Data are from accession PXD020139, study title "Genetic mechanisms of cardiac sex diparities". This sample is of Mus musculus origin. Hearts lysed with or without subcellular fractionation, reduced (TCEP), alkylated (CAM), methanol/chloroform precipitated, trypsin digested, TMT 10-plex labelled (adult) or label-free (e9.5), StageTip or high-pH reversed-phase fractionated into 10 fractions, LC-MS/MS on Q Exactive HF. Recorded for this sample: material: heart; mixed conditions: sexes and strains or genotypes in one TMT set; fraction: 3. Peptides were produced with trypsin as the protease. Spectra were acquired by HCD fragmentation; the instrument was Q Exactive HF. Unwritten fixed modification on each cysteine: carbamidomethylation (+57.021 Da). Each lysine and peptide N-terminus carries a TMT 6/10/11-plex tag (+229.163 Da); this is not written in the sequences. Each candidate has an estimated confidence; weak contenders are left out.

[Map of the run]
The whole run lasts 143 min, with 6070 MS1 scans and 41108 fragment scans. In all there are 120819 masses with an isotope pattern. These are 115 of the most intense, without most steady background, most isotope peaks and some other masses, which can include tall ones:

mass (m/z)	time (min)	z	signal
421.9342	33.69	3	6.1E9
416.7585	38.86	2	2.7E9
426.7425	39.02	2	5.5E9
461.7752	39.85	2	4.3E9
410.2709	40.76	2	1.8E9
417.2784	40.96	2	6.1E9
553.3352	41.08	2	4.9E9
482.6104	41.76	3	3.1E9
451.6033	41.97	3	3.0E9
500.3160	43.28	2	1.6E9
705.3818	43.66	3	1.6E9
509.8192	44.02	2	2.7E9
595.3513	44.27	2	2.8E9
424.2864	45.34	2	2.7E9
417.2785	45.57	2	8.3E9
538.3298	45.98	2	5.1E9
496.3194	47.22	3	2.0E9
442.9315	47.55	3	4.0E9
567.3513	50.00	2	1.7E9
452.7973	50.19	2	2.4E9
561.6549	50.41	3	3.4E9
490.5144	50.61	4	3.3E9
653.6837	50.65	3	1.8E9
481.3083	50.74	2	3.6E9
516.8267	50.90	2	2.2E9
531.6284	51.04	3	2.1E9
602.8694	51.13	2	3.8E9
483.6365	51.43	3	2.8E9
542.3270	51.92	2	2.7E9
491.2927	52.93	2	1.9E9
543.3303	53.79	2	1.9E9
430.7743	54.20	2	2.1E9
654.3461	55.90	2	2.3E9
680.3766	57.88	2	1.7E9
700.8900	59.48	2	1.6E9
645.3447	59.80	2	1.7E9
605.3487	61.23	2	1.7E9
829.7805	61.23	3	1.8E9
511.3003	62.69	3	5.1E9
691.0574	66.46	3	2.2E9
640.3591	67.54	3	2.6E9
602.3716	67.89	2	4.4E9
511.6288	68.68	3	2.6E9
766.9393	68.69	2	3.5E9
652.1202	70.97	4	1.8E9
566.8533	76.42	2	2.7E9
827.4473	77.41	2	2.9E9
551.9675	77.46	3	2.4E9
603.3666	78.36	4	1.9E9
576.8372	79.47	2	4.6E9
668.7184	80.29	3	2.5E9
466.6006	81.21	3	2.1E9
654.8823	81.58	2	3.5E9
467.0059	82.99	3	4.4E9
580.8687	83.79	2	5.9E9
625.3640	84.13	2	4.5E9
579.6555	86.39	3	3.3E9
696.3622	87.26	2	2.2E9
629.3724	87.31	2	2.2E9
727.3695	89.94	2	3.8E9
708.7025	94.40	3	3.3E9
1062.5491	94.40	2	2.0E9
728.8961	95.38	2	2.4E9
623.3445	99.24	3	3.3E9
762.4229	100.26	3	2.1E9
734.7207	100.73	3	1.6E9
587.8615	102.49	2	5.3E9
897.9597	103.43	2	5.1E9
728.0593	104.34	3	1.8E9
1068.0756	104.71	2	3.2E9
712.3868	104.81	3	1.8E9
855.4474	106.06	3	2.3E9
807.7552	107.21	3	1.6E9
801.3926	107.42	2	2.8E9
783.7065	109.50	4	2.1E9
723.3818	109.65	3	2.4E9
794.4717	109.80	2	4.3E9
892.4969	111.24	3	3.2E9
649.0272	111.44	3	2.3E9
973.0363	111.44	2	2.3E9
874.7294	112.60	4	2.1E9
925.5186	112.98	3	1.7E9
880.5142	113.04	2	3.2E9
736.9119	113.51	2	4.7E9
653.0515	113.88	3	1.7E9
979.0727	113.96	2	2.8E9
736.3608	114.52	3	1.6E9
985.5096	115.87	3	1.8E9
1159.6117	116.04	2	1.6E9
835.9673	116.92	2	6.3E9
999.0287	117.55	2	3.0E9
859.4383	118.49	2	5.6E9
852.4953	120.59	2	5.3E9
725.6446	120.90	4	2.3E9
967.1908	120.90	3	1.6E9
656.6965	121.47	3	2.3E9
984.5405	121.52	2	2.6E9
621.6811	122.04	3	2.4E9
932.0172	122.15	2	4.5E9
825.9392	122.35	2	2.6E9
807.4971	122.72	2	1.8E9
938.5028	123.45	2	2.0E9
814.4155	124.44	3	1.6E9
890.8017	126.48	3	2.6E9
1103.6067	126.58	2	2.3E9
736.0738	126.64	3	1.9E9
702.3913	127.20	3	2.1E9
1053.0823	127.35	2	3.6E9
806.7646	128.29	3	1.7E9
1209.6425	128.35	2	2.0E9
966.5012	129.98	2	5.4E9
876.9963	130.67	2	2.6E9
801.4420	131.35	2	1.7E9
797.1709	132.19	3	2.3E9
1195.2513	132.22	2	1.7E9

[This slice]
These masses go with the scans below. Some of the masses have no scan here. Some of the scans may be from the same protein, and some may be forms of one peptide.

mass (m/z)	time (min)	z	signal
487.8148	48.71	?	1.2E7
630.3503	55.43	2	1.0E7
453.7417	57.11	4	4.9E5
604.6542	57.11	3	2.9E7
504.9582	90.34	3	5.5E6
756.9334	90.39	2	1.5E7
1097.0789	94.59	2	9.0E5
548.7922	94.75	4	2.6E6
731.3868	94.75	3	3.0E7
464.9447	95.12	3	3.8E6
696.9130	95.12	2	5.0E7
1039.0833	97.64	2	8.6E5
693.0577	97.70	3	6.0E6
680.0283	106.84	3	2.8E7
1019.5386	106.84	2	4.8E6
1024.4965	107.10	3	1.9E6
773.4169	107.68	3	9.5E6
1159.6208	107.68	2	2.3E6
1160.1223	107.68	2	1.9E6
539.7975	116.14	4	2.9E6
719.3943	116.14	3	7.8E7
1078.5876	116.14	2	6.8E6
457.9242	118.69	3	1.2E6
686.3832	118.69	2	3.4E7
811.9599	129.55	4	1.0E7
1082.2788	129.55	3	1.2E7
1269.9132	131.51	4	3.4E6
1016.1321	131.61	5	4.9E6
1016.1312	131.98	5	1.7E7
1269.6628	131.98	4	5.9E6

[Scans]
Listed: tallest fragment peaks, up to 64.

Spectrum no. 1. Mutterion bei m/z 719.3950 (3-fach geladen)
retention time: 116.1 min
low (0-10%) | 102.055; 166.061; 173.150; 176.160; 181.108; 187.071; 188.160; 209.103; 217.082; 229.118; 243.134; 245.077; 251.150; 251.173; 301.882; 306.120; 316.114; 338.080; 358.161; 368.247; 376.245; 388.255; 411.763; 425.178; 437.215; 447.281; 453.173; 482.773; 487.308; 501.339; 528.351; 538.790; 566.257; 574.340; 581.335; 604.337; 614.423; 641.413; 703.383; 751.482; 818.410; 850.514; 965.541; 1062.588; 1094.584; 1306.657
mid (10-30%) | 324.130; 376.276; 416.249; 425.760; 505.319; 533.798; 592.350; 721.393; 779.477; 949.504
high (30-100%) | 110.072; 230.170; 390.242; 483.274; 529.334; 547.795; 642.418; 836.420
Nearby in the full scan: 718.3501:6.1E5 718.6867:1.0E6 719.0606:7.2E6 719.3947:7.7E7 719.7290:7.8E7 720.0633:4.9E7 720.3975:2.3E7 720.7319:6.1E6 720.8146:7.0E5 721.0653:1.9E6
Match: WIIHADELLDESEK 99%
Protein: Dystrophin (Dmd, P11531)
Fragment assignments:
* 102.06 = immonium E
* 110.07 = immonium H
* 181.11 = internal-HA-CO
* 187.07 = internal-AD
* 209.10 = internal-HA
* 217.08 = internal-ES
* 229.12 = internal-LD
* 230.17 = whole tag
* 243.13 = internal-EL
* 245.08 = internal-DE
* 251.15 = internal-IH
* 316.11 = internal-ADE
* 324.13 = internal-HAD
* 358.16 = internal-DEL
* 376.28 = y1
* 388.26 = a1
* 390.24 = b4^2+
* 416.25 = b1
* 425.76 = b5^2+
* 437.22 = internal-IHAD
* 453.17 = internal-HADE
* 483.27 = b6^2+
* 487.31 = y2-H2O
* 501.34 = a2
* 505.32 = y2
* 529.33 = b2
* 538.79 = b7-H2O^2+
* 547.80 = b7^2+
* 574.34 = y3-H2O
* 592.35 = y3
* 604.34 = b8^2+
* 614.42 = a3
* 642.42 = b3
* 703.38 = y4-H2O
* 721.39 = y4
* 751.48 = a4
* 779.48 = b4
* 818.41 = y5-H2O
* 836.42 = y5
* 850.51 = b5
* 949.50 = y6
* 965.54 = b6
* 1062.59 = y7
* 1094.58 = b7
* 1306.66 = y9

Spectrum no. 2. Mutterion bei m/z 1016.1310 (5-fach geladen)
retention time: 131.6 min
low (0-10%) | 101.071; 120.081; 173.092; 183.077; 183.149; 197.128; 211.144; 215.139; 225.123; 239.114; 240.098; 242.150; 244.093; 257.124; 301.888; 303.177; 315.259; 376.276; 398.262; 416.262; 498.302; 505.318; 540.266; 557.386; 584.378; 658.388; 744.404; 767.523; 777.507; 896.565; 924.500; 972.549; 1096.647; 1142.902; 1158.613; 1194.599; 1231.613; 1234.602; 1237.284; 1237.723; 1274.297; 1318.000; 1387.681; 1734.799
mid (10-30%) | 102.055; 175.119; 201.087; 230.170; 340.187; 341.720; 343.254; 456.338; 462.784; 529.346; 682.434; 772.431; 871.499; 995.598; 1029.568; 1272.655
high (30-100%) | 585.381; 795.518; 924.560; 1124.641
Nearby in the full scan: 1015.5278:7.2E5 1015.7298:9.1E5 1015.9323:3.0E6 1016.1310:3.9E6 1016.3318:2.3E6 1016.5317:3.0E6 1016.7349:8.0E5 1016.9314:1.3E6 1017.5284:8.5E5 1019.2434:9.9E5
Match: LLEPLEAEIQQGVNLKEEDFNKDMSEDNEGTVNELLQR via the M+2 peak 95%
Protein: Dystrophin (Dmd, P11531)
Fragment assignments:
* 101.07 = immonium Q
* 102.06 = immonium E
* 120.08 = immonium F
* 173.09 = internal-EA-CO
* 175.12 = y1
* 183.08 = internal-EA-H2O
* 183.15 = internal-PL-CO
* 201.09 = internal-EA
* 211.14 = internal-PL
* 230.17 = whole tag
* 242.15 = internal-IQ
* 244.09 = internal-NE
* 257.12 = internal-QQ
* 303.18 = y2
* 315.26 = a1
* 340.19 = internal-LEP
* 343.25 = b1
* 416.26 = y3
* 456.34 = b2
* 529.35 = y4
* 540.27 = internal-PLEAE
* 557.39 = a3
* 585.38 = b3
* 658.39 = y5
* 682.43 = b4
* 767.52 = a5
* 772.43 = y6
* 777.51 = b5-H2O
* 795.52 = b5
* 871.50 = y7
* 896.57 = a6
* 924.56 = b6
* 972.55 = y8
* 995.60 = b7
* 1029.57 = y9
* 1096.65 = a8
* 1124.64 = b8
* 1158.61 = y10
* 1194.60 = y27^3+
* 1234.60 = y19^2+
* 1237.28 = y28^3+
* 1237.72 = b9
* 1272.66 = y11
* 1387.68 = y12
* 1734.80 = y15

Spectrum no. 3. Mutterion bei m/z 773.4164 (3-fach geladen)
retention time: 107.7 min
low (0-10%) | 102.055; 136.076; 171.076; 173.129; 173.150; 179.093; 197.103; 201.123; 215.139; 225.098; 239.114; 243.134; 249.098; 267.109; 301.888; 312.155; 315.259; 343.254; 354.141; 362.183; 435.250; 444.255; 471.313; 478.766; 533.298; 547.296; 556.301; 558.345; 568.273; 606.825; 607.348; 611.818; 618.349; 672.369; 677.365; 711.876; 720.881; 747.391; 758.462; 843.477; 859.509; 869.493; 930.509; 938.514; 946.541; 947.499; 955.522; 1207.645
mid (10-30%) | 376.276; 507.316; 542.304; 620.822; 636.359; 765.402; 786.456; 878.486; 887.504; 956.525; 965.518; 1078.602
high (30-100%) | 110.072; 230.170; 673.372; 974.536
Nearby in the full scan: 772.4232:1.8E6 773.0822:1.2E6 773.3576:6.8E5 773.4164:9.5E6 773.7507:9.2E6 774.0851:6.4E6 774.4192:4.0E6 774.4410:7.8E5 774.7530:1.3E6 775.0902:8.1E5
Match: IQSDLTSHEISLEEMK 99%
Protein: Dystrophin (Dmd, P11531)
Fragment assignments:
* 102.06 = immonium E
* 110.07 = immonium H
* 173.13 = internal-IS-CO
* 197.10 = internal-SH-CO
* 201.12 = internal-IS
* 215.14 = internal-LT
* 225.10 = internal-SH
* 230.17 = whole tag
* 239.11 = internal-HE-CO
* 243.13 = internal-EI
* 249.10 = internal-HE-H2O
* 267.11 = internal-HE
* 315.26 = a1
* 343.25 = b1
* 354.14 = internal-SHE
* 376.28 = y1
* 471.31 = b2
* 507.32 = y2
* 547.30 = b8-H2O^2+
* 556.30 = b8^2+
* 558.35 = b3
* 611.82 = b9-H2O^2+
* 618.35 = y3-H2O
* 620.82 = b9^2+
* 636.36 = y3
* 673.37 = b4
* 677.37 = b10^2+
* 711.88 = b11-H2O^2+
* 720.88 = b11^2+
* 747.39 = y4-H2O
* 758.46 = a5
* 765.40 = y4
* 786.46 = b5
* 859.51 = a6
* 869.49 = b6-H2O
* 878.49 = y5
* 887.50 = b6
* 946.54 = a7
* 947.50 = y6-H2O
* 956.53 = b7-H2O
* 965.52 = y6
* 974.54 = b7
* 1078.60 = y7
* 1207.65 = y8

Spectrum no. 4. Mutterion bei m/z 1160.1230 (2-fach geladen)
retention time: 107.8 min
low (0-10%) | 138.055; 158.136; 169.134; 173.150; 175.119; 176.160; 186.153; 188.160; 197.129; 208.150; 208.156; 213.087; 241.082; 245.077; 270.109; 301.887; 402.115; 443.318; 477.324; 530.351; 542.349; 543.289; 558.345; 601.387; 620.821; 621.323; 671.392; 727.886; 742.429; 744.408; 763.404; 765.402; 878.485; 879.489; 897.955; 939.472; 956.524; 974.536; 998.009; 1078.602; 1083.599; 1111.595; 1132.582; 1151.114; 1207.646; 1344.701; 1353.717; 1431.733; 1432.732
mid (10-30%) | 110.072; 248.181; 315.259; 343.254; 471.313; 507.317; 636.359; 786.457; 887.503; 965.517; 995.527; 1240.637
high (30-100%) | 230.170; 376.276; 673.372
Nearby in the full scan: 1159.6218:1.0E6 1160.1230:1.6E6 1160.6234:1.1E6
Match: IQSDLTSHEISLEEMK via the M+1 peak 99%
Protein: Dystrophin (Dmd, P11531)
Fragment assignments:
* 110.07 = immonium H
* 230.17 = whole tag
* 315.26 = a1
* 343.25 = b1
* 376.28 = y1
* 443.32 = a2
* 471.31 = b2
* 507.32 = y2
* 530.35 = a3
* 558.35 = b3
* 620.82 = b9^2+
* 621.32 = b9^2+ isotope
* 636.36 = y3
* 673.37 = b4
* 765.40 = y4
* 786.46 = b5
* 878.49 = y5
* 879.49 = y5 isotope
* 887.50 = b6
* 897.96 = b14-NH3^2+
* 956.52 = b7-H2O
* 965.52 = y6
* 974.54 = b7
* 1078.60 = y7
* 1083.60 = a8
* 1111.60 = b8
* 1151.11 = prec-NH3^2+
* 1207.65 = y8
* 1240.64 = b9
* 1344.70 = y9
* 1353.72 = b10
* 1431.73 = y10
* 1432.73 = y10 isotope

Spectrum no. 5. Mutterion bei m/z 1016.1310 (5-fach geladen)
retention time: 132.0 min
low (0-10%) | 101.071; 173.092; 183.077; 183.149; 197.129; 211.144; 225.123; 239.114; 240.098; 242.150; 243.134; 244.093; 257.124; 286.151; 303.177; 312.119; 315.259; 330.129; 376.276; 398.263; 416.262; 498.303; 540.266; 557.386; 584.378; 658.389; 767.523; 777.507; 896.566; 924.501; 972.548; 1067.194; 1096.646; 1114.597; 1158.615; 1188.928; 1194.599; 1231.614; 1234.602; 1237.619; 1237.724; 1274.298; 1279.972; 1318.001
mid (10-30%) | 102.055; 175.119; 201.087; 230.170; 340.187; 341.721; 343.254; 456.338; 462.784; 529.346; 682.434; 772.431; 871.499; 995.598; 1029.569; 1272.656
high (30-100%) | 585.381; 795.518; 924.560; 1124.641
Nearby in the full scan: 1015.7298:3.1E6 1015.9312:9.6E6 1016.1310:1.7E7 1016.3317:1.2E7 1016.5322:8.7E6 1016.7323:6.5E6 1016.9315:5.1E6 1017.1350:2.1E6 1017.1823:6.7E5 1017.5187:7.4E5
Match: LLEPLEAEIQQGVNLKEEDFNKDMSEDNEGTVNELLQR via the M+2 peak 95%
Protein: Dystrophin (Dmd, P11531)
Fragment assignments:
* 101.07 = immonium Q
* 102.06 = immonium E
* 173.09 = internal-EA-CO
* 175.12 = y1
* 183.08 = internal-EA-H2O
* 183.15 = internal-PL-CO
* 201.09 = internal-EA
* 211.14 = internal-PL
* 225.12 = internal-LE-H2O
* 230.17 = whole tag
* 242.15 = internal-IQ
* 243.13 = internal-LE
* 244.09 = internal-NE
* 257.12 = internal-QQ
* 286.15 = y2-NH3
* 303.18 = y2
* 312.12 = internal-EAE-H2O
* 315.26 = a1
* 330.13 = internal-EAE
* 340.19 = internal-LEP
* 343.25 = b1
* 416.26 = y3
* 456.34 = b2
* 529.35 = y4
* 540.27 = internal-PLEAE
* 557.39 = a3
* 585.38 = b3
* 658.39 = y5
* 682.43 = b4
* 767.52 = a5
* 772.43 = y6
* 777.51 = b5-H2O
* 795.52 = b5
* 871.50 = y7
* 896.57 = a6
* 924.56 = b6
* 972.55 = y8
* 995.60 = b7
* 1029.57 = y9
* 1096.65 = a8
* 1124.64 = b8
* 1158.62 = y10
* 1194.60 = y27^3+
* 1234.60 = y19^2+
* 1237.72 = b9
* 1272.66 = y11
* 1279.97 = y29^3+

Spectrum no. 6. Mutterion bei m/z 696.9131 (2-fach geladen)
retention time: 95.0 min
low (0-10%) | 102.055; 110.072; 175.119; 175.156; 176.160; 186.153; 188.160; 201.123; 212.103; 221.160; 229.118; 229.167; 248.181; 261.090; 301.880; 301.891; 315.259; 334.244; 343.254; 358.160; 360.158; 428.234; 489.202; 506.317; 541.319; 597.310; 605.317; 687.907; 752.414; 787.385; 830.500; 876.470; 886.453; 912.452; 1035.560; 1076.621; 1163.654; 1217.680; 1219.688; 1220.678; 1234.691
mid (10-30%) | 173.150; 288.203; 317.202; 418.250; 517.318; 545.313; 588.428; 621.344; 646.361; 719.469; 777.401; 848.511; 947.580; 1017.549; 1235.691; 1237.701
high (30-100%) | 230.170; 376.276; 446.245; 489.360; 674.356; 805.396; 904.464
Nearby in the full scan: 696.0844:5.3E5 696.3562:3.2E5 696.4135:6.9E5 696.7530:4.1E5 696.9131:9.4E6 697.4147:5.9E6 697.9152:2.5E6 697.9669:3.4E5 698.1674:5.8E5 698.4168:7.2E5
Match: SEVEMVIK 99%
Protein: Dystrophin (Dmd, P11531)
Fragment assignments:
* 102.06 = immonium E
* 201.12 = internal-EV-CO
* 229.12 = internal-EV
* 230.17 = whole tag
* 261.09 = internal-EM
* 317.20 = b1
* 358.16 = internal-EVE
* 360.16 = internal-VEM
* 376.28 = y1
* 418.25 = a2
* 428.23 = b2-H2O
* 446.25 = b2
* 489.20 = internal-EVEM
* 489.36 = y2
* 517.32 = a3
* 545.31 = b3
* 588.43 = y3
* 646.36 = a4
* 674.36 = b4
* 687.91 = prec-H2O^2+
* 719.47 = y4
* 777.40 = a5
* 787.39 = b5-H2O
* 805.40 = b5
* 830.50 = y5-H2O
* 848.51 = y5
* 876.47 = a6
* 886.45 = b6-H2O
* 904.46 = b6
* 947.58 = y6
* 1017.55 = b7
* 1076.62 = y7

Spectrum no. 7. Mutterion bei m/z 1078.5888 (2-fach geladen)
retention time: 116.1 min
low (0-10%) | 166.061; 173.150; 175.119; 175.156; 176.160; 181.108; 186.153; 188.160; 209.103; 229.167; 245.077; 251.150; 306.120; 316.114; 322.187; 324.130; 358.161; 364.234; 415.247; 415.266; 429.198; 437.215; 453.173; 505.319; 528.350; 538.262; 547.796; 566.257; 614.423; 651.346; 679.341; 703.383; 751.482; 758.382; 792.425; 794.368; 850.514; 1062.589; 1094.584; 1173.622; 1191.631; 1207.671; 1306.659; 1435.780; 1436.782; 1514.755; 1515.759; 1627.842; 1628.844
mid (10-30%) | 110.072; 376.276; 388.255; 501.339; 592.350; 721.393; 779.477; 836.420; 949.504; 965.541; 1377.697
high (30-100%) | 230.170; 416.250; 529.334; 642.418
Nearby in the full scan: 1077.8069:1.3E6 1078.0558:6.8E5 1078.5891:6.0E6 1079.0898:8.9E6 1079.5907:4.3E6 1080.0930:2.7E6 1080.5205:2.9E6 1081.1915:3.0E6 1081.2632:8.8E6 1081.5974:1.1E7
Same neutral mass as scan 1, at another charge and at about the same time. Recurring here: scan 1's y1, y2, y3, y4, y5, y6, y7 and y9.
Match: WIIHADELLDESEK 99%
Protein: Dystrophin (Dmd, P11531)
Fragment assignments:
* 110.07 = immonium H
* 181.11 = internal-HA-CO
* 209.10 = internal-HA
* 230.17 = whole tag
* 245.08 = internal-DE
* 251.15 = internal-IH
* 316.11 = internal-ADE
* 322.19 = internal-IHA
* 324.13 = internal-HAD
* 358.16 = internal-DEL
* 364.23 = internal-IIH
* 376.28 = y1
* 388.26 = a1
* 416.25 = b1
* 429.20 = internal-ADEL
* 437.22 = internal-IHAD
* 453.17 = internal-HADE
* 501.34 = a2
* 505.32 = y2
* 529.33 = b2
* 547.80 = b7^2+
* 592.35 = y3
* 614.42 = a3
* 642.42 = b3
* 703.38 = y4-H2O
* 721.39 = y4
* 751.48 = a4
* 779.48 = b4
* 836.42 = y5
* 850.51 = b5
* 949.50 = y6
* 965.54 = b6
* 1062.59 = y7
* 1094.58 = b7
* 1173.62 = y8-H2O
* 1191.63 = y8
* 1207.67 = b8
* 1306.66 = y9
* 1377.70 = y10
* 1435.78 = b10
* 1436.78 = b10 isotope
* 1514.76 = y11
* 1515.76 = y11 isotope
* 1627.84 = y12
* 1628.84 = y12 isotope

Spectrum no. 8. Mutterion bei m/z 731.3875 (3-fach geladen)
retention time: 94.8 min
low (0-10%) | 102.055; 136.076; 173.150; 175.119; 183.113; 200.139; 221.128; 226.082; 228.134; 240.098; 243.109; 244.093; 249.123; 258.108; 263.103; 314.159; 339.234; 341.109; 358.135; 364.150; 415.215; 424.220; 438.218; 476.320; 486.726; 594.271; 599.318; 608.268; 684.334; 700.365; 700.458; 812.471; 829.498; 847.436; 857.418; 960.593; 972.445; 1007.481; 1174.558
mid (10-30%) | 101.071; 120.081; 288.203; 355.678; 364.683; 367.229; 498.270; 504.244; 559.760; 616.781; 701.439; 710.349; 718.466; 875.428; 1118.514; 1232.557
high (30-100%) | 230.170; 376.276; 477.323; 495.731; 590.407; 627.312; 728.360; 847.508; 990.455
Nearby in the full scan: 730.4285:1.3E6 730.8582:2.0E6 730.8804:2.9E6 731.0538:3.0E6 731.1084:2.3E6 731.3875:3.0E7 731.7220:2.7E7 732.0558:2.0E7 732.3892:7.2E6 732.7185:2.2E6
Match: HMETFDQNIEQITK 99%
Protein: Dystrophin (Dmd, P11531)
Fragment assignments:
* 101.07 = immonium Q
* 102.06 = immonium E
* 120.08 = immonium F
* 200.14 = internal-NI-CO
* 221.13 = internal-TF-CO
* 228.13 = internal-NI
* 230.17 = whole tag
* 240.10 = internal-EQ-H2O
* 243.11 = internal-QN
* 244.09 = internal-DQ
* 249.12 = internal-TF
* 258.11 = internal-EQ
* 263.10 = internal-FD
* 314.16 = b3^2+
* 339.23 = a1
* 355.68 = b4-H2O^2+
* 358.14 = internal-DQN
* 364.15 = internal-TFD
* 364.68 = b4^2+
* 367.23 = b1
* 376.28 = y1
* 438.22 = b5^2+
* 477.32 = y2
* 486.73 = b6-H2O^2+
* 495.73 = b6^2+
* 498.27 = b2
* 559.76 = b7^2+
* 590.41 = y3
* 599.32 = a3
* 608.27 = b8-NH3^2+
* 616.78 = b8^2+
* 627.31 = b3
* 700.37 = a4
* 700.46 = y4-H2O
* 701.44 = y4-NH3
* 710.35 = b4-H2O
* 718.47 = y4
* 728.36 = b4
* 829.50 = y5-H2O
* 847.44 = a5
* 847.51 = y5
* 857.42 = b5-H2O
* 875.43 = b5
* 960.59 = y6
* 972.45 = b6-H2O
* 990.46 = b6
* 1118.51 = b7
* 1232.56 = b8

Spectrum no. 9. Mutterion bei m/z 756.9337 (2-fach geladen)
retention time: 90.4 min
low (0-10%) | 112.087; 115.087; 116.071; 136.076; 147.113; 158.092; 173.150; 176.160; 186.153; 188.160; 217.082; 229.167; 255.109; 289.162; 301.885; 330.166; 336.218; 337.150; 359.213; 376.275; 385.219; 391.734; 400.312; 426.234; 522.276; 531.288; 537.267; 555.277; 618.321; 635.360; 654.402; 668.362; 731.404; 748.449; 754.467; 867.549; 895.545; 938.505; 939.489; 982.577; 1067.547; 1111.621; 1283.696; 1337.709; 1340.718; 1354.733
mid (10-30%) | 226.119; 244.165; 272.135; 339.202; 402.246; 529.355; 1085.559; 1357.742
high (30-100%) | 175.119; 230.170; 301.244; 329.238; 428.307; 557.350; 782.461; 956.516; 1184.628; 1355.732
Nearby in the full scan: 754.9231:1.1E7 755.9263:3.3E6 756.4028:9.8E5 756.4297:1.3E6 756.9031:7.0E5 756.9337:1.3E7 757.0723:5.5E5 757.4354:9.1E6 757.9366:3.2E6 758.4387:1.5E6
Match: VVEPQISELNR 99%
Protein: Dystrophin (Dmd, P11531)
Fragment assignments:
* 112.09 = immonium R-NH3
* 158.09 = y1-NH3
* 175.12 = y1
* 217.08 = internal-SE
* 226.12 = internal-PQ
* 230.17 = whole tag
* 272.14 = y2-NH3
* 289.16 = y2
* 301.24 = a1
* 329.24 = b1
* 330.17 = internal-ISE
* 339.20 = internal-PQI
* 385.22 = y3-NH3
* 400.31 = a2
* 402.25 = y3
* 426.23 = internal-PQIS
* 428.31 = b2
* 529.36 = a3
* 531.29 = y4
* 555.28 = internal-PQISE
* 557.35 = b3
* 618.32 = y5
* 654.40 = b4
* 668.36 = internal-PQISEL
* 731.40 = y6
* 754.47 = a5
* 782.46 = b5
* 867.55 = a6
* 895.55 = b6
* 938.51 = y8-H2O
* 939.49 = y8-NH3
* 956.52 = y8
* 982.58 = b7
* 1067.55 = y9-H2O
* 1085.56 = y9
* 1111.62 = b8
* 1184.63 = y10

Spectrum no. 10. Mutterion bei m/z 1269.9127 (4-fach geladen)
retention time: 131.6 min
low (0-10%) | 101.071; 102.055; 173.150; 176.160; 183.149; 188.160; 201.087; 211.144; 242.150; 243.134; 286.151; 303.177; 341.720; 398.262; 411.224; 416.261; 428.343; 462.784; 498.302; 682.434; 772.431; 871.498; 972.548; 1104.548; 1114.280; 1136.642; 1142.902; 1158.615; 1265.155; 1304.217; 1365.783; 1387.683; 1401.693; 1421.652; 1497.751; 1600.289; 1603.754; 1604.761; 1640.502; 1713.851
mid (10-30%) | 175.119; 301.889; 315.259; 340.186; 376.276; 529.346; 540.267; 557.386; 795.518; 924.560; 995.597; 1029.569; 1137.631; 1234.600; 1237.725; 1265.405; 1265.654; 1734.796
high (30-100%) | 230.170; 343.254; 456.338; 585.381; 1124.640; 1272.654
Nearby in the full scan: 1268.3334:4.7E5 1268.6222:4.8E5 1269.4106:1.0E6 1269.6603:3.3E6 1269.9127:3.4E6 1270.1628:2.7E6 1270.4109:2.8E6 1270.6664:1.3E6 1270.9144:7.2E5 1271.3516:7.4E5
Match: LLEPLEAEIQQGVNLKEEDFNKDMSEDNEGTVNELLQR via the M+2 peak 95%
Protein: Dystrophin (Dmd, P11531)
Fragment assignments:
* 101.07 = immonium Q
* 102.06 = immonium E
* 175.12 = y1
* 183.15 = internal-PL-CO
* 201.09 = internal-EA
* 211.14 = internal-PL
* 230.17 = whole tag
* 242.15 = internal-IQ
* 243.13 = internal-LE
* 286.15 = y2-NH3
* 303.18 = y2
* 315.26 = a1
* 340.19 = internal-LEP
* 343.25 = b1
* 411.22 = internal-PLEA
* 416.26 = y3
* 428.34 = a2
* 456.34 = b2
* 529.35 = y4
* 540.27 = internal-PLEAE
* 557.39 = a3
* 585.38 = b3
* 682.43 = b4
* 772.43 = y6
* 795.52 = b5
* 871.50 = y7
* 924.56 = b6
* 972.55 = y8
* 995.60 = b7
* 1029.57 = y9
* 1104.55 = y24^3+
* 1114.28 = b23^3+
* 1124.64 = b8
* 1158.62 = y10
* 1234.60 = y19^2+
* 1237.73 = b9
* 1265.16 = prec-NH3^4+
* 1265.41 = prec-NH3^4+ isotope
* 1265.65 = prec-NH3^4+ 2nd isotope
* 1272.65 = y11
* 1304.22 = b19^2+
* 1365.78 = b10
* 1387.68 = y12
* 1603.75 = y14
* 1604.76 = y14 isotope
* 1734.80 = y15

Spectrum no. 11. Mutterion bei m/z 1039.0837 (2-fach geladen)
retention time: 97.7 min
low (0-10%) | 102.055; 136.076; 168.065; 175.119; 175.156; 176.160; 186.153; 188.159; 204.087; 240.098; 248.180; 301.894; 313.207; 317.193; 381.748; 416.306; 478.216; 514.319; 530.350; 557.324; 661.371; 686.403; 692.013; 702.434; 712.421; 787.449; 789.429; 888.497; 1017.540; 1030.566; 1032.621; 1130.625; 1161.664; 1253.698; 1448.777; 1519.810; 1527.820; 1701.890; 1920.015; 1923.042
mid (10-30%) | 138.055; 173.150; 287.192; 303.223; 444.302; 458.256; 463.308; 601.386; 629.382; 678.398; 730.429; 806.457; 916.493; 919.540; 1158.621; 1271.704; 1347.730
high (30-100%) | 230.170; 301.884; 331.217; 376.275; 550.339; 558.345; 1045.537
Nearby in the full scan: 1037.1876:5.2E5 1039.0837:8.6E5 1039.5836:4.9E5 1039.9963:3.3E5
Match: TLNATGEEIIQQSSK 99%
Protein: Dystrophin (Dmd, P11531)
Fragment assignments:
* 102.06 = immonium E
* 230.17 = whole tag
* 303.22 = a1
* 331.22 = b1
* 376.28 = y1
* 416.31 = a2
* 444.30 = b2
* 463.31 = y2
* 530.35 = a3
* 550.34 = y3
* 558.35 = b3
* 601.39 = a4
* 629.38 = b4
* 661.37 = y4-NH3
* 678.40 = y4
* 702.43 = a5
* 712.42 = b5-H2O
* 730.43 = b5
* 787.45 = b6
* 789.43 = y5-NH3
* 806.46 = y5
* 888.50 = a7
* 916.49 = b7
* 919.54 = y6
* 1017.54 = a8
* 1030.57 = prec-NH3^2+
* 1032.62 = y7
* 1045.54 = b8
* 1130.63 = a9
* 1158.62 = b9
* 1161.66 = y8
* 1253.70 = b10-H2O
* 1271.70 = b10
* 1347.73 = y10
* 1448.78 = y11
* 1519.81 = y12
* 1527.82 = b12
* 1701.89 = b14

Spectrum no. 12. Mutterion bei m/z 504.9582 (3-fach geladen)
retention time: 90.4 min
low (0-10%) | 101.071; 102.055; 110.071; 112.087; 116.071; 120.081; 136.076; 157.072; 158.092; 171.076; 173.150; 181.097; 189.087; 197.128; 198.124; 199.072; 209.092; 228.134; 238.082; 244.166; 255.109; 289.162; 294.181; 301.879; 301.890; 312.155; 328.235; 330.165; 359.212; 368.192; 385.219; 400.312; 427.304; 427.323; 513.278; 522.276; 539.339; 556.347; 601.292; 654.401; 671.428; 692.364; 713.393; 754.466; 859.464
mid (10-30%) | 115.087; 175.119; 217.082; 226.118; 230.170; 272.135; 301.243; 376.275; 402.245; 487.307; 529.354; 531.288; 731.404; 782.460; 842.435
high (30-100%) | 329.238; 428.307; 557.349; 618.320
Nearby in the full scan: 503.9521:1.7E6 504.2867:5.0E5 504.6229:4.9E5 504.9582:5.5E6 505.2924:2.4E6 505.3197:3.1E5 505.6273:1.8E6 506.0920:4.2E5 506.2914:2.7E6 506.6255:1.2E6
The same neutral mass as scan 9, in a different charge state and at about the same time. Recurring here: scan 9's b4, b5, y1, y2, y3, y4, y5 and y6.
Match: VVEPQISELNR 99%
Protein: Dystrophin (Dmd, P11531)
Fragment assignments:
* 101.07 = immonium Q
* 102.06 = immonium E
* 112.09 = immonium R-NH3
* 158.09 = y1-NH3
* 175.12 = y1
* 189.09 = internal-SE-CO
* 198.12 = internal-PQ-CO
* 199.07 = internal-SE-H2O
* 217.08 = internal-SE
* 226.12 = internal-PQ
* 228.13 = internal-LN
* 230.17 = whole tag
* 272.14 = y2-NH3
* 289.16 = y2
* 301.24 = a1
* 312.16 = internal-ISE-H2O
* 329.24 = b1
* 330.17 = internal-ISE
* 385.22 = y3-NH3
* 400.31 = a2
* 402.25 = y3
* 428.31 = b2
* 513.28 = y4-H2O
* 529.35 = a3
* 531.29 = y4
* 539.34 = b3-H2O
* 557.35 = b3
* 601.29 = y5-NH3
* 618.32 = y5
* 654.40 = b4
* 713.39 = y6-H2O
* 731.40 = y6
* 754.47 = a5
* 782.46 = b5
* 842.44 = y7-NH3
* 859.46 = y7

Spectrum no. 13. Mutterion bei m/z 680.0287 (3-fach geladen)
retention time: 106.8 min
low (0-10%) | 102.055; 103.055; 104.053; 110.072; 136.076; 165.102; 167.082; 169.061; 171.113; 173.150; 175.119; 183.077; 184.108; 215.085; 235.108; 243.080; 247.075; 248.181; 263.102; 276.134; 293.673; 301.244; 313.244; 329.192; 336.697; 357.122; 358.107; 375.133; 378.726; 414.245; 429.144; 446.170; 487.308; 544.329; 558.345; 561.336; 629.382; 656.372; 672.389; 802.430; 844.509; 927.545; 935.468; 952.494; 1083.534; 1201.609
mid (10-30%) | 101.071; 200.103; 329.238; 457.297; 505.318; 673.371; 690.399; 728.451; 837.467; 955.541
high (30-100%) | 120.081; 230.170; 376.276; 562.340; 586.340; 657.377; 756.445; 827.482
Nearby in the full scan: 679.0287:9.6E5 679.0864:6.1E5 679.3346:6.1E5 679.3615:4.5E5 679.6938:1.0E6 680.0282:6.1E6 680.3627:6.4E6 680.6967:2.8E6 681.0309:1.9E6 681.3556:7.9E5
Match: VQEAVAQMDFQGEK 99%
Protein: Dystrophin (Dmd, P11531)
Fragment assignments:
* 101.07 = immonium Q
* 102.06 = immonium E
* 104.05 = immonium M
* 120.08 = immonium F
* 171.11 = internal-AV
* 200.10 = internal-AQ
* 230.17 = whole tag
* 235.11 = internal-DF-CO
* 247.08 = internal-MD
* 263.10 = internal-DF
* 276.13 = internal-FQ
* 301.24 = a1
* 329.24 = b1
* 336.70 = y4-H2O^2+
* 375.13 = internal-QMD
* 376.28 = y1
* 446.17 = internal-AQMD
* 457.30 = b2
* 487.31 = y2-H2O
* 505.32 = y2
* 544.33 = y3-H2O
* 558.35 = a3
* 562.34 = y3
* 586.34 = b3
* 629.38 = a4
* 657.38 = b4
* 672.39 = y4-H2O
* 673.37 = y4-NH3
* 690.40 = y4
* 728.45 = a5
* 756.45 = b5
* 827.48 = b6
* 837.47 = y5
* 927.55 = a7
* 935.47 = y6-NH3
* 952.49 = y6
* 955.54 = b7
* 1083.53 = y7
* 1201.61 = b9

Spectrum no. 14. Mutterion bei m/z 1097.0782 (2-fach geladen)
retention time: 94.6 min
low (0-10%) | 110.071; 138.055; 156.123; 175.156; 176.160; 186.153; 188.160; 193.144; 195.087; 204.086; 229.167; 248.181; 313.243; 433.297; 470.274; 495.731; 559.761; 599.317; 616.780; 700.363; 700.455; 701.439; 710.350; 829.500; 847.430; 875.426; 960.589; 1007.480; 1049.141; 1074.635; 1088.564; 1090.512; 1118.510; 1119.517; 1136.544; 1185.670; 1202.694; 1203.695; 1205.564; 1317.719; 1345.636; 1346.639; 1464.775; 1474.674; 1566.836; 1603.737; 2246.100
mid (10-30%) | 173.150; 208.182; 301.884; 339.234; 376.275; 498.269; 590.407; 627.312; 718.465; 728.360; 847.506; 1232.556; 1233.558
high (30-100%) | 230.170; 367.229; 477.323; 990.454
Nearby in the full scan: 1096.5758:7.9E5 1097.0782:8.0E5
Match: HMETFDQNIEQITK via the M+1 peak 99%
Protein: Dystrophin (Dmd, P11531)
Fragment assignments:
* 110.07 = immonium H
* 230.17 = whole tag
* 339.23 = a1
* 367.23 = b1
* 376.28 = y1
* 470.27 = a2
* 477.32 = y2
* 498.27 = b2
* 559.76 = b7^2+
* 590.41 = y3
* 599.32 = a3
* 616.78 = b8^2+
* 627.31 = b3
* 700.36 = a4
* 700.46 = y4-H2O
* 701.44 = y4-NH3
* 710.35 = b4-H2O
* 718.47 = y4
* 728.36 = b4
* 829.50 = y5-H2O
* 847.43 = a5
* 847.51 = y5
* 875.43 = b5
* 960.59 = y6
* 990.45 = b6
* 1074.64 = y7
* 1090.51 = a7
* 1118.51 = b7
* 1119.52 = b7 isotope
* 1185.67 = y8-NH3
* 1202.69 = y8
* 1203.70 = y8 isotope
* 1232.56 = b8
* 1233.56 = b8 isotope
* 1317.72 = y9
* 1345.64 = b9
* 1346.64 = b9 isotope
* 1464.78 = y10
* 1474.67 = b10

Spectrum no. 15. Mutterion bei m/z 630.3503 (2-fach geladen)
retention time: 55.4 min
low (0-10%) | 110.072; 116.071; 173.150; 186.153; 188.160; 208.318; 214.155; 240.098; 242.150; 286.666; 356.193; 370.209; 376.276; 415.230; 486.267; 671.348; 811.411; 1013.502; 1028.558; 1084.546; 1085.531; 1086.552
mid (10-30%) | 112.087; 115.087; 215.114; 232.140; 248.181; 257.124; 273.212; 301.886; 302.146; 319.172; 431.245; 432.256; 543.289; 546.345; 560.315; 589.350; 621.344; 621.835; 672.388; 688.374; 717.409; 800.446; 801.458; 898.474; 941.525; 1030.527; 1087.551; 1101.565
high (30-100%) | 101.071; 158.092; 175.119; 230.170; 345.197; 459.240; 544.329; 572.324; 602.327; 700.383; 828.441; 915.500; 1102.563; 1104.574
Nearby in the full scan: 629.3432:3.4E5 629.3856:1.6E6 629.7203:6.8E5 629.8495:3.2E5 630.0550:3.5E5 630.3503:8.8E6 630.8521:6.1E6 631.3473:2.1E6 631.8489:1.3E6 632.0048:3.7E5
Match: DNLQQISGR 99%
Protein: Dystrophin (Dmd, P11531)
Fragment assignments:
* 101.07 = immonium Q
* 112.09 = immonium R-NH3
* 158.09 = y1-NH3
* 175.12 = y1
* 214.16 = internal-LQ-CO
* 215.11 = y2-NH3
* 230.17 = whole tag
* 232.14 = y2
* 242.15 = internal-LQ
* 257.12 = internal-QQ
* 302.15 = y3-NH3
* 319.17 = y3
* 345.20 = b1
* 356.19 = internal-NLQ
* 370.21 = internal-LQQ
* 415.23 = y4-NH3
* 431.25 = a2
* 432.26 = y4
* 459.24 = b2
* 543.29 = y5-NH3
* 544.33 = a3
* 560.32 = y5
* 572.32 = b3
* 621.34 = prec-H2O^2+
* 621.84 = prec-NH3^2+
* 671.35 = y6-NH3
* 672.39 = a4
* 688.37 = y6
* 700.38 = b4
* 800.45 = a5
* 801.46 = y7
* 811.41 = b5-NH3
* 828.44 = b5
* 898.47 = y8-NH3
* 915.50 = y8
* 941.53 = b6
* 1028.56 = b7

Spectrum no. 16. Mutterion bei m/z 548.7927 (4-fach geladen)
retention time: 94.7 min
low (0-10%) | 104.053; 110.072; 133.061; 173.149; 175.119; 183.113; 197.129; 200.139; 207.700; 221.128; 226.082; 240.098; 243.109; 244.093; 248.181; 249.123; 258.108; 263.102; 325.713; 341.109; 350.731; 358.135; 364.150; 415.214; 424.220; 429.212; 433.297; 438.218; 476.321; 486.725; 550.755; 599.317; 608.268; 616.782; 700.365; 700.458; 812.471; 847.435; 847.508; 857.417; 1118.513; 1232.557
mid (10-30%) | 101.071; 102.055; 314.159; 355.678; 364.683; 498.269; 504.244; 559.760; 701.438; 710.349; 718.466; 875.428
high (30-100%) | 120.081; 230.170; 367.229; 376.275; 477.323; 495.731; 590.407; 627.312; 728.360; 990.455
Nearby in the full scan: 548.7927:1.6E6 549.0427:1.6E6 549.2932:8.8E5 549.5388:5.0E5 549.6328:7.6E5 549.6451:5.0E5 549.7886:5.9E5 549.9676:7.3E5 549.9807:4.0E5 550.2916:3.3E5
The same neutral mass as scan 8, at another charge and at about the same time. The peaks in common include that scan's b7^2+, b8, b8^2+, y1, y2, y3, y4 and y5.
Match: HMETFDQNIEQITK 99%
Protein: Dystrophin (Dmd, P11531)
Fragment assignments:
* 101.07 = immonium Q
* 102.06 = immonium E
* 104.05 = immonium M
* 110.07 = immonium H
* 120.08 = immonium F
* 221.13 = internal-TF-CO
* 230.17 = whole tag
* 240.10 = internal-EQ-H2O
* 243.11 = internal-QN
* 244.09 = internal-DQ
* 249.12 = internal-TF
* 258.11 = internal-EQ
* 263.10 = internal-FD
* 314.16 = b3^2+
* 350.73 = y4-H2O^2+
* 355.68 = b4-H2O^2+
* 358.14 = internal-DQN
* 364.15 = internal-TFD
* 364.68 = b4^2+
* 367.23 = b1
* 376.28 = y1
* 429.21 = b5-H2O^2+
* 438.22 = b5^2+
* 477.32 = y2
* 486.73 = b6-H2O^2+
* 495.73 = b6^2+
* 498.27 = b2
* 550.76 = b7-H2O^2+
* 559.76 = b7^2+
* 590.41 = y3
* 599.32 = a3
* 608.27 = b8-NH3^2+
* 616.78 = b8^2+
* 627.31 = b3
* 700.37 = a4
* 700.46 = y4-H2O
* 701.44 = y4-NH3
* 710.35 = b4-H2O
* 718.47 = y4
* 728.36 = b4
* 847.44 = a5
* 847.51 = y5
* 857.42 = b5-H2O
* 875.43 = b5
* 990.46 = b6
* 1118.51 = b7
* 1232.56 = b8

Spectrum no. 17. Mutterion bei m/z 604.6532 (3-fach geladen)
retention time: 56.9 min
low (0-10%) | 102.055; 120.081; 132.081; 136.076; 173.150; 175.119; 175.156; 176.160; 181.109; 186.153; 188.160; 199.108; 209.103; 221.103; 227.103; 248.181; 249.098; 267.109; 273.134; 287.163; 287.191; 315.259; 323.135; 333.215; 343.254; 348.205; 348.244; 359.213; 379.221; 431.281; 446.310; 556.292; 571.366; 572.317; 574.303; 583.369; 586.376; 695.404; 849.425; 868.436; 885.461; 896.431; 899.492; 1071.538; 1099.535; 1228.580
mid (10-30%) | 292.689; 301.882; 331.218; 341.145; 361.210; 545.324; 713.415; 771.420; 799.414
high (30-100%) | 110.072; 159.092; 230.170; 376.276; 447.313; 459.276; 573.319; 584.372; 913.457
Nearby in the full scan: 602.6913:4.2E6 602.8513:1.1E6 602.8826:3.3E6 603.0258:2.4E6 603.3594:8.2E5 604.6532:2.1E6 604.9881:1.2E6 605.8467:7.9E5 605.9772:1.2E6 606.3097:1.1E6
Match: TQNPENWEHAK 99%
Protein: Dystrophin (Dmd, P11531)
Fragment assignments:
* 102.06 = immonium E
* 110.07 = immonium H
* 159.09 = immonium W
* 181.11 = internal-HA-CO
* 199.11 = internal-PE-CO
* 209.10 = internal-HA
* 227.10 = internal-PE
* 230.17 = whole tag
* 249.10 = internal-EH-H2O
* 267.11 = internal-EH
* 292.69 = y3^2+
* 323.14 = internal-NPE-H2O
* 331.22 = b1
* 341.15 = internal-NPE
* 348.21 = y4-H2O^2+
* 376.28 = y1
* 431.28 = a2
* 447.31 = y2
* 459.28 = b2
* 545.32 = a3
* 556.29 = b3-NH3
* 573.32 = b3
* 584.37 = y3
* 695.40 = y4-H2O
* 713.42 = y4
* 771.42 = a5
* 799.41 = b5
* 885.46 = a6
* 896.43 = b6-NH3
* 899.49 = y5
* 913.46 = b6
* 1071.54 = a7
* 1099.54 = b7
* 1228.58 = b8

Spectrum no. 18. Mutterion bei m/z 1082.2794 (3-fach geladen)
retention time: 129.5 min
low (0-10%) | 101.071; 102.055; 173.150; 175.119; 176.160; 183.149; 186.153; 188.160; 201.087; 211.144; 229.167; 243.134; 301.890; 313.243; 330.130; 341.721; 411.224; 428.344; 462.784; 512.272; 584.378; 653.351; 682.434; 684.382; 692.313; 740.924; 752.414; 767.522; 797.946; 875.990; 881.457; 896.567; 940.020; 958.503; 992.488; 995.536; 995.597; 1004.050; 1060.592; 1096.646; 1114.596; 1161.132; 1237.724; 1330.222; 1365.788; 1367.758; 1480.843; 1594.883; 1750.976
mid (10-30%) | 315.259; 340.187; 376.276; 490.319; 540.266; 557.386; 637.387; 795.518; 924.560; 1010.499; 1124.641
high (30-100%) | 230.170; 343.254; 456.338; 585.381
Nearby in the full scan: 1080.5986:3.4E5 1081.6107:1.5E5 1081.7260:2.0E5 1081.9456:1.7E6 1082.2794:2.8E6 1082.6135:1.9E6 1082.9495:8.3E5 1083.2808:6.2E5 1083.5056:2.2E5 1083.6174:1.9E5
Match: LLEPLEAEIQQGVNLKEEDFNK via the M+1 peak 99%
Protein: Dystrophin (Dmd, P11531)
Fragment assignments:
* 101.07 = immonium Q
* 102.06 = immonium E
* 183.15 = internal-PL-CO
* 201.09 = internal-EA
* 211.14 = internal-PL
* 230.17 = whole tag
* 243.13 = internal-LE
* 315.26 = a1
* 330.13 = internal-EAE
* 340.19 = internal-LEP
* 343.25 = b1
* 376.28 = y1
* 411.22 = internal-PLEA
* 428.34 = a2
* 456.34 = b2
* 490.32 = y2
* 540.27 = internal-PLEAE
* 557.39 = a3
* 585.38 = b3
* 637.39 = y3
* 653.35 = internal-PLEAEI
* 682.43 = b4
* 684.38 = y7^2+
* 740.92 = y8^2+
* 752.41 = y4
* 767.52 = a5
* 795.52 = b5
* 797.95 = y9^2+
* 875.99 = y11^2+
* 881.46 = y5
* 896.57 = a6
* 924.56 = b6
* 940.02 = y12^2+
* 992.49 = y6-H2O
* 995.54 = y13-NH3^2+
* 995.60 = b7
* 1004.05 = y13^2+
* 1010.50 = y6
* 1060.59 = y14^2+
* 1096.65 = a8
* 1124.64 = b8
* 1237.72 = b9
* 1330.22 = y19^2+
* 1365.79 = b10
* 1367.76 = y7
* 1480.84 = y8
* 1594.88 = y9
* 1750.98 = y11

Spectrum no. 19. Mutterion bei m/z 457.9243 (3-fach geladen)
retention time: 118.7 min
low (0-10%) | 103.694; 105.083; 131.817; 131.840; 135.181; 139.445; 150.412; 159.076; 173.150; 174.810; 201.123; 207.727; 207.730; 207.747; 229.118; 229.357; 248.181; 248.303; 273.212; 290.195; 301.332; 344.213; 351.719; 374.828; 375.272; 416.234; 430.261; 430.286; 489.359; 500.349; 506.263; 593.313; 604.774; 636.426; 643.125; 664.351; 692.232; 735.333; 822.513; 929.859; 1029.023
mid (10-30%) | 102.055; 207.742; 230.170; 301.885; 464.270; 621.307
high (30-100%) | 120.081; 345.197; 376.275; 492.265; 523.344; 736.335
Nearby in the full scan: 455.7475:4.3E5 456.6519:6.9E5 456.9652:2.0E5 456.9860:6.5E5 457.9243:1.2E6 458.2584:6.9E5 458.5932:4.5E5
Match: DFEDLFK 99%
Protein: Dystrophin (Dmd, P11531)
Fragment assignments:
* 102.06 = immonium E
* 120.08 = immonium F
* 201.12 = internal-DL-CO
* 229.12 = internal-DL
* 230.17 = whole tag
* 345.20 = b1
* 376.28 = y1
* 464.27 = a2
* 492.27 = b2
* 523.34 = y2
* 593.31 = a3
* 621.31 = b3
* 636.43 = y3
* 736.34 = b4

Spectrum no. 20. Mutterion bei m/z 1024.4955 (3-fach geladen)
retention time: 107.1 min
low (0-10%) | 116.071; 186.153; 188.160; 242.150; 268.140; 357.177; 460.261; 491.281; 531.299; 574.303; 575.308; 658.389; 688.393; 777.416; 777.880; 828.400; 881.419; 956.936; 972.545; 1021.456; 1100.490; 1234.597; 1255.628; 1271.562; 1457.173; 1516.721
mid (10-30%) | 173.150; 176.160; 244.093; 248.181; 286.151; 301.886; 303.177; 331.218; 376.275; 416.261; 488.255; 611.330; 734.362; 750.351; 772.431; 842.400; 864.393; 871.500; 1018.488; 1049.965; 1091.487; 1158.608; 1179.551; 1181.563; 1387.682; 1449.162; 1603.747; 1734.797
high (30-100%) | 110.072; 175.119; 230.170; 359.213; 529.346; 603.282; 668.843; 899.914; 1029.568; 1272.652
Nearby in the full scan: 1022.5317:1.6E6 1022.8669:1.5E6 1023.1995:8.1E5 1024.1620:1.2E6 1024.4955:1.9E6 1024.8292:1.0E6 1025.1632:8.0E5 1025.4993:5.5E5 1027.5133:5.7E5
Match: EEDFNKDMSEDNEGTVNELLQR via the M+1 peak 99%
Protein: Dystrophin (Dmd, P11531)
Fragment assignments:
* 175.12 = y1
* 230.17 = whole tag
* 242.15 = internal-LQ
* 244.09 = internal-NE
* 286.15 = y2-NH3
* 303.18 = y2
* 331.22 = a1
* 357.18 = internal-NEL
* 359.21 = b1
* 416.26 = y3
* 460.26 = a2
* 488.26 = b2
* 529.35 = y4
* 603.28 = b3
* 611.33 = b6^2+
* 658.39 = y5
* 668.84 = b7^2+
* 734.36 = b8^2+
* 750.35 = b4
* 772.43 = y6
* 777.88 = b9^2+
* 842.40 = b10^2+
* 864.39 = b5
* 871.50 = y7
* 899.91 = b11^2+
* 956.94 = b12^2+
* 972.55 = y8
* 1018.49 = prec-NH3^3+
* 1021.46 = b13^2+
* 1029.57 = y9
* 1049.97 = b14^2+
* 1091.49 = b15-H2O^2+
* 1100.49 = b15^2+
* 1158.61 = y10
* 1234.60 = y19^2+
* 1255.63 = y11-NH3
* 1271.56 = b18^2+
* 1272.65 = y11
* 1387.68 = y12
* 1516.72 = y13
* 1603.75 = y14
* 1734.80 = y15

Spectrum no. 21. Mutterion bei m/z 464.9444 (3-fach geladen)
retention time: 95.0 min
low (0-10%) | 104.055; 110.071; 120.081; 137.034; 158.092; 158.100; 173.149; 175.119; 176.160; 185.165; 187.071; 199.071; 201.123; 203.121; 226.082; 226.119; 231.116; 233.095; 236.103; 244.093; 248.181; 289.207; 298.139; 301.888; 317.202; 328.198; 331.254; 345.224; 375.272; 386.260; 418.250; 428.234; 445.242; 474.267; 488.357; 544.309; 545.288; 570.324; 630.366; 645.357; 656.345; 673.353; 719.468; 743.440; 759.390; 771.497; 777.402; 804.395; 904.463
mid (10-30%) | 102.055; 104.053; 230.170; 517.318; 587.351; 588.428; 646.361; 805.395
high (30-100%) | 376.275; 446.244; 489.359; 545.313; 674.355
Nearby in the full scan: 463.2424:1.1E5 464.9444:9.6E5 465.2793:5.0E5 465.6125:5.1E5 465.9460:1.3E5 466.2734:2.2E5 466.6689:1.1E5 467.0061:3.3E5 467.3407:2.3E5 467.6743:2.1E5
The same neutral mass as scan 6, in a different charge state and at about the same time. Recurring here: that scan's b3, b4, b5, b6, y1, y2, y3 and y4.
Match: SEVEMVIK 99%
Protein: Dystrophin (Dmd, P11531)
Fragment assignments:
* 102.06 = immonium E
* 104.05 = immonium M
* 203.12 = internal-MV-CO
* 230.17 = whole tag
* 231.12 = internal-MV
* 289.21 = a1
* 317.20 = b1
* 376.28 = y1
* 418.25 = a2
* 428.23 = b2-H2O
* 446.24 = b2
* 489.36 = y2
* 517.32 = a3
* 545.31 = b3
* 588.43 = y3
* 646.36 = a4
* 656.35 = b4-H2O
* 674.36 = b4
* 719.47 = y4
* 777.40 = a5
* 805.40 = b5
* 904.46 = b6

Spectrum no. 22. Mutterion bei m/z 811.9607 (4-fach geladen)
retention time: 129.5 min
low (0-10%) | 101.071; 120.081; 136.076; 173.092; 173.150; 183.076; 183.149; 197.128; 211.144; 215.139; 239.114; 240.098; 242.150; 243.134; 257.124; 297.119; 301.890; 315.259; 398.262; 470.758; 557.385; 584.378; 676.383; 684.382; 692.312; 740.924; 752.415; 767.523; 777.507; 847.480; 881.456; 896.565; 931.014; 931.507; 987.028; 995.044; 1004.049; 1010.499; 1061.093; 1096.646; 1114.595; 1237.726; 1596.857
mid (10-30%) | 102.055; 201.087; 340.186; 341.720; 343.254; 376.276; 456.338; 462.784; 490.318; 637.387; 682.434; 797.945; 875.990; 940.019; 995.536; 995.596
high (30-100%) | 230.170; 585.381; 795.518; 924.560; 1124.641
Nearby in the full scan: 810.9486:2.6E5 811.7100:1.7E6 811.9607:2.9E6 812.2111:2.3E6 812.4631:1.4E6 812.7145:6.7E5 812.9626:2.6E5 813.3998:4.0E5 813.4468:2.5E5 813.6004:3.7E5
Match: LLEPLEAEIQQGVNLKEEDFNK via the M+1 peak 99%
Protein: Dystrophin (Dmd, P11531)
Fragment assignments:
* 101.07 = immonium Q
* 102.06 = immonium E
* 120.08 = immonium F
* 173.09 = internal-EA-CO
* 183.08 = internal-EA-H2O
* 183.15 = internal-PL-CO
* 201.09 = internal-EA
* 211.14 = internal-PL
* 215.14 = internal-LE-CO
* 230.17 = whole tag
* 242.15 = internal-IQ
* 243.13 = internal-LE
* 257.12 = internal-QQ
* 315.26 = a1
* 340.19 = internal-LEP
* 343.25 = b1
* 376.28 = y1
* 456.34 = b2
* 490.32 = y2
* 557.39 = a3
* 585.38 = b3
* 637.39 = y3
* 682.43 = b4
* 684.38 = y7^2+
* 740.92 = y8^2+
* 752.42 = y4
* 767.52 = a5
* 777.51 = b5-H2O
* 795.52 = b5
* 797.95 = y9^2+
* 847.48 = y10^2+
* 875.99 = y11^2+
* 881.46 = y5
* 896.57 = a6
* 924.56 = b6
* 931.01 = y12-H2O^2+
* 931.51 = y12-NH3^2+
* 940.02 = y12^2+
* 995.04 = y13-H2O^2+
* 995.54 = y13-NH3^2+
* 995.60 = b7
* 1004.05 = y13^2+
* 1010.50 = y6
* 1096.65 = a8
* 1124.64 = b8
* 1237.73 = b9

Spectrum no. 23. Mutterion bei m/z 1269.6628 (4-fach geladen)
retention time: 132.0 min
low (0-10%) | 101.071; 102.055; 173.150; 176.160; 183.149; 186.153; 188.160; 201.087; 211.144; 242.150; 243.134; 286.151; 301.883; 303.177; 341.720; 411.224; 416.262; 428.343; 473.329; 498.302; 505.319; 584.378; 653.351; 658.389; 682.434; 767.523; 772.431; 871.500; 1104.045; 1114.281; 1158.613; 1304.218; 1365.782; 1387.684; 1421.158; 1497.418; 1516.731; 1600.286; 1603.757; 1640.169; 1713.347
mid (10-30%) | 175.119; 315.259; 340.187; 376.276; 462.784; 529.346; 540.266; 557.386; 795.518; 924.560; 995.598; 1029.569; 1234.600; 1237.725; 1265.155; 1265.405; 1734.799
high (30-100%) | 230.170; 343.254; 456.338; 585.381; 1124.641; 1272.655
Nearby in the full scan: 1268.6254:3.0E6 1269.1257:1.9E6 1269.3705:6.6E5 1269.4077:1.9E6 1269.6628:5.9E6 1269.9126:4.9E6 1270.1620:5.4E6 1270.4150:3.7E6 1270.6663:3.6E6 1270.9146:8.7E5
Match: LLEPLEAEIQQGVNLKEEDFNKDMSEDNEGTVNELLQR via the M+1 peak 98%
Protein: Dystrophin (Dmd, P11531)
Fragment assignments:
* 101.07 = immonium Q
* 102.06 = immonium E
* 175.12 = y1
* 183.15 = internal-PL-CO
* 201.09 = internal-EA
* 211.14 = internal-PL
* 230.17 = whole tag
* 242.15 = internal-IQ
* 243.13 = internal-LE
* 286.15 = y2-NH3
* 303.18 = y2
* 315.26 = a1
* 340.19 = internal-LEP
* 343.25 = b1
* 411.22 = internal-PLEA
* 416.26 = y3
* 428.34 = a2
* 456.34 = b2
* 529.35 = y4
* 540.27 = internal-PLEAE
* 557.39 = a3
* 585.38 = b3
* 653.35 = internal-PLEAEI
* 658.39 = y5
* 682.43 = b4
* 767.52 = a5
* 772.43 = y6
* 795.52 = b5
* 871.50 = y7
* 924.56 = b6
* 995.60 = b7
* 1029.57 = y9
* 1104.05 = y17^2+
* 1114.28 = b23^3+
* 1124.64 = b8
* 1158.61 = y10
* 1234.60 = y19^2+
* 1237.73 = b9
* 1265.16 = prec-NH3^4+
* 1265.41 = prec-NH3^4+ isotope
* 1272.66 = y11
* 1304.22 = b19^2+
* 1365.78 = b10
* 1387.68 = y12
* 1421.16 = y22^2+
* 1497.42 = y35^3+
* 1516.73 = y13
* 1603.76 = y14
* 1713.35 = y25^2+
* 1734.80 = y15

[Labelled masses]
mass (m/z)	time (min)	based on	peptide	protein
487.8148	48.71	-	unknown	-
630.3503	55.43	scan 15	DNLQQISGR	Dmd
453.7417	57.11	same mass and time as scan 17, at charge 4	TQNPENWEHAK	Dmd
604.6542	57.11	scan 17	TQNPENWEHAK	Dmd
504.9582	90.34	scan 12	VVEPQISELNR	Dmd
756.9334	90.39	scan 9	VVEPQISELNR	Dmd
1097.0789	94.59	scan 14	HMETFDQNIEQITK via the M+1 peak	Dmd
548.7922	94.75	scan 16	HMETFDQNIEQITK	Dmd
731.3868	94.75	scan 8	HMETFDQNIEQITK	Dmd
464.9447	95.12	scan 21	SEVEMVIK	Dmd
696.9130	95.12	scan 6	SEVEMVIK	Dmd
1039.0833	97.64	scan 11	TLNATGEEIIQQSSK	Dmd
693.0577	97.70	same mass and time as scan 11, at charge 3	TLNATGEEIIQQSSK	Dmd
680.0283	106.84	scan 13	VQEAVAQMDFQGEK	Dmd
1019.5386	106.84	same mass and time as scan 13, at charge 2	VQEAVAQMDFQGEK	Dmd
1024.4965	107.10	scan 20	EEDFNKDMSEDNEGTVNELLQR via the M+1 peak	Dmd
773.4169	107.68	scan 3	IQSDLTSHEISLEEMK	Dmd
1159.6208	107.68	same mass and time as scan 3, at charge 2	IQSDLTSHEISLEEMK	Dmd
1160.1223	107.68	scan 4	IQSDLTSHEISLEEMK via the M+1 peak	Dmd
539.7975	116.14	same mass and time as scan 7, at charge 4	WIIHADELLDESEK	Dmd
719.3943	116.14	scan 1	WIIHADELLDESEK	Dmd
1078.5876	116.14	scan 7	WIIHADELLDESEK	Dmd
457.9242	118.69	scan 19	DFEDLFK	Dmd
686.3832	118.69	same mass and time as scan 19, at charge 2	DFEDLFK	Dmd
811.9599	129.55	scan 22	LLEPLEAEIQQGVNLKEEDFNK via the M+1 peak	Dmd
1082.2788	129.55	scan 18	LLEPLEAEIQQGVNLKEEDFNK via the M+1 peak	Dmd
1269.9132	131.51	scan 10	LLEPLEAEIQQGVNLKEEDFNKDMSEDNEGTVNELLQR via the M+2 peak	Dmd
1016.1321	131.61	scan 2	LLEPLEAEIQQGVNLKEEDFNKDMSEDNEGTVNELLQR via the M+2 peak	Dmd
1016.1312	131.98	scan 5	LLEPLEAEIQQGVNLKEEDFNKDMSEDNEGTVNELLQR via the M+2 peak	Dmd
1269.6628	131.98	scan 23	LLEPLEAEIQQGVNLKEEDFNKDMSEDNEGTVNELLQR via the M+1 peak	Dmd

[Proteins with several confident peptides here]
- Scans 1, 2, 3, 4, 5, 6, 7, 8, 9, 10, 11, 12, 13, 14, 15, 16, 17, 18, 19, 20, 21, 22 and 23: 13 peptides of Dystrophin (Dmd, P11531). These scans cover residues 1415-1430, 1519-1526, 1682-1709, 1754-1764, 1795-1832, 2029-2035, 2045-2053, 2076-2089, 2132-2142 and 2163-2177 of its 3678 residues.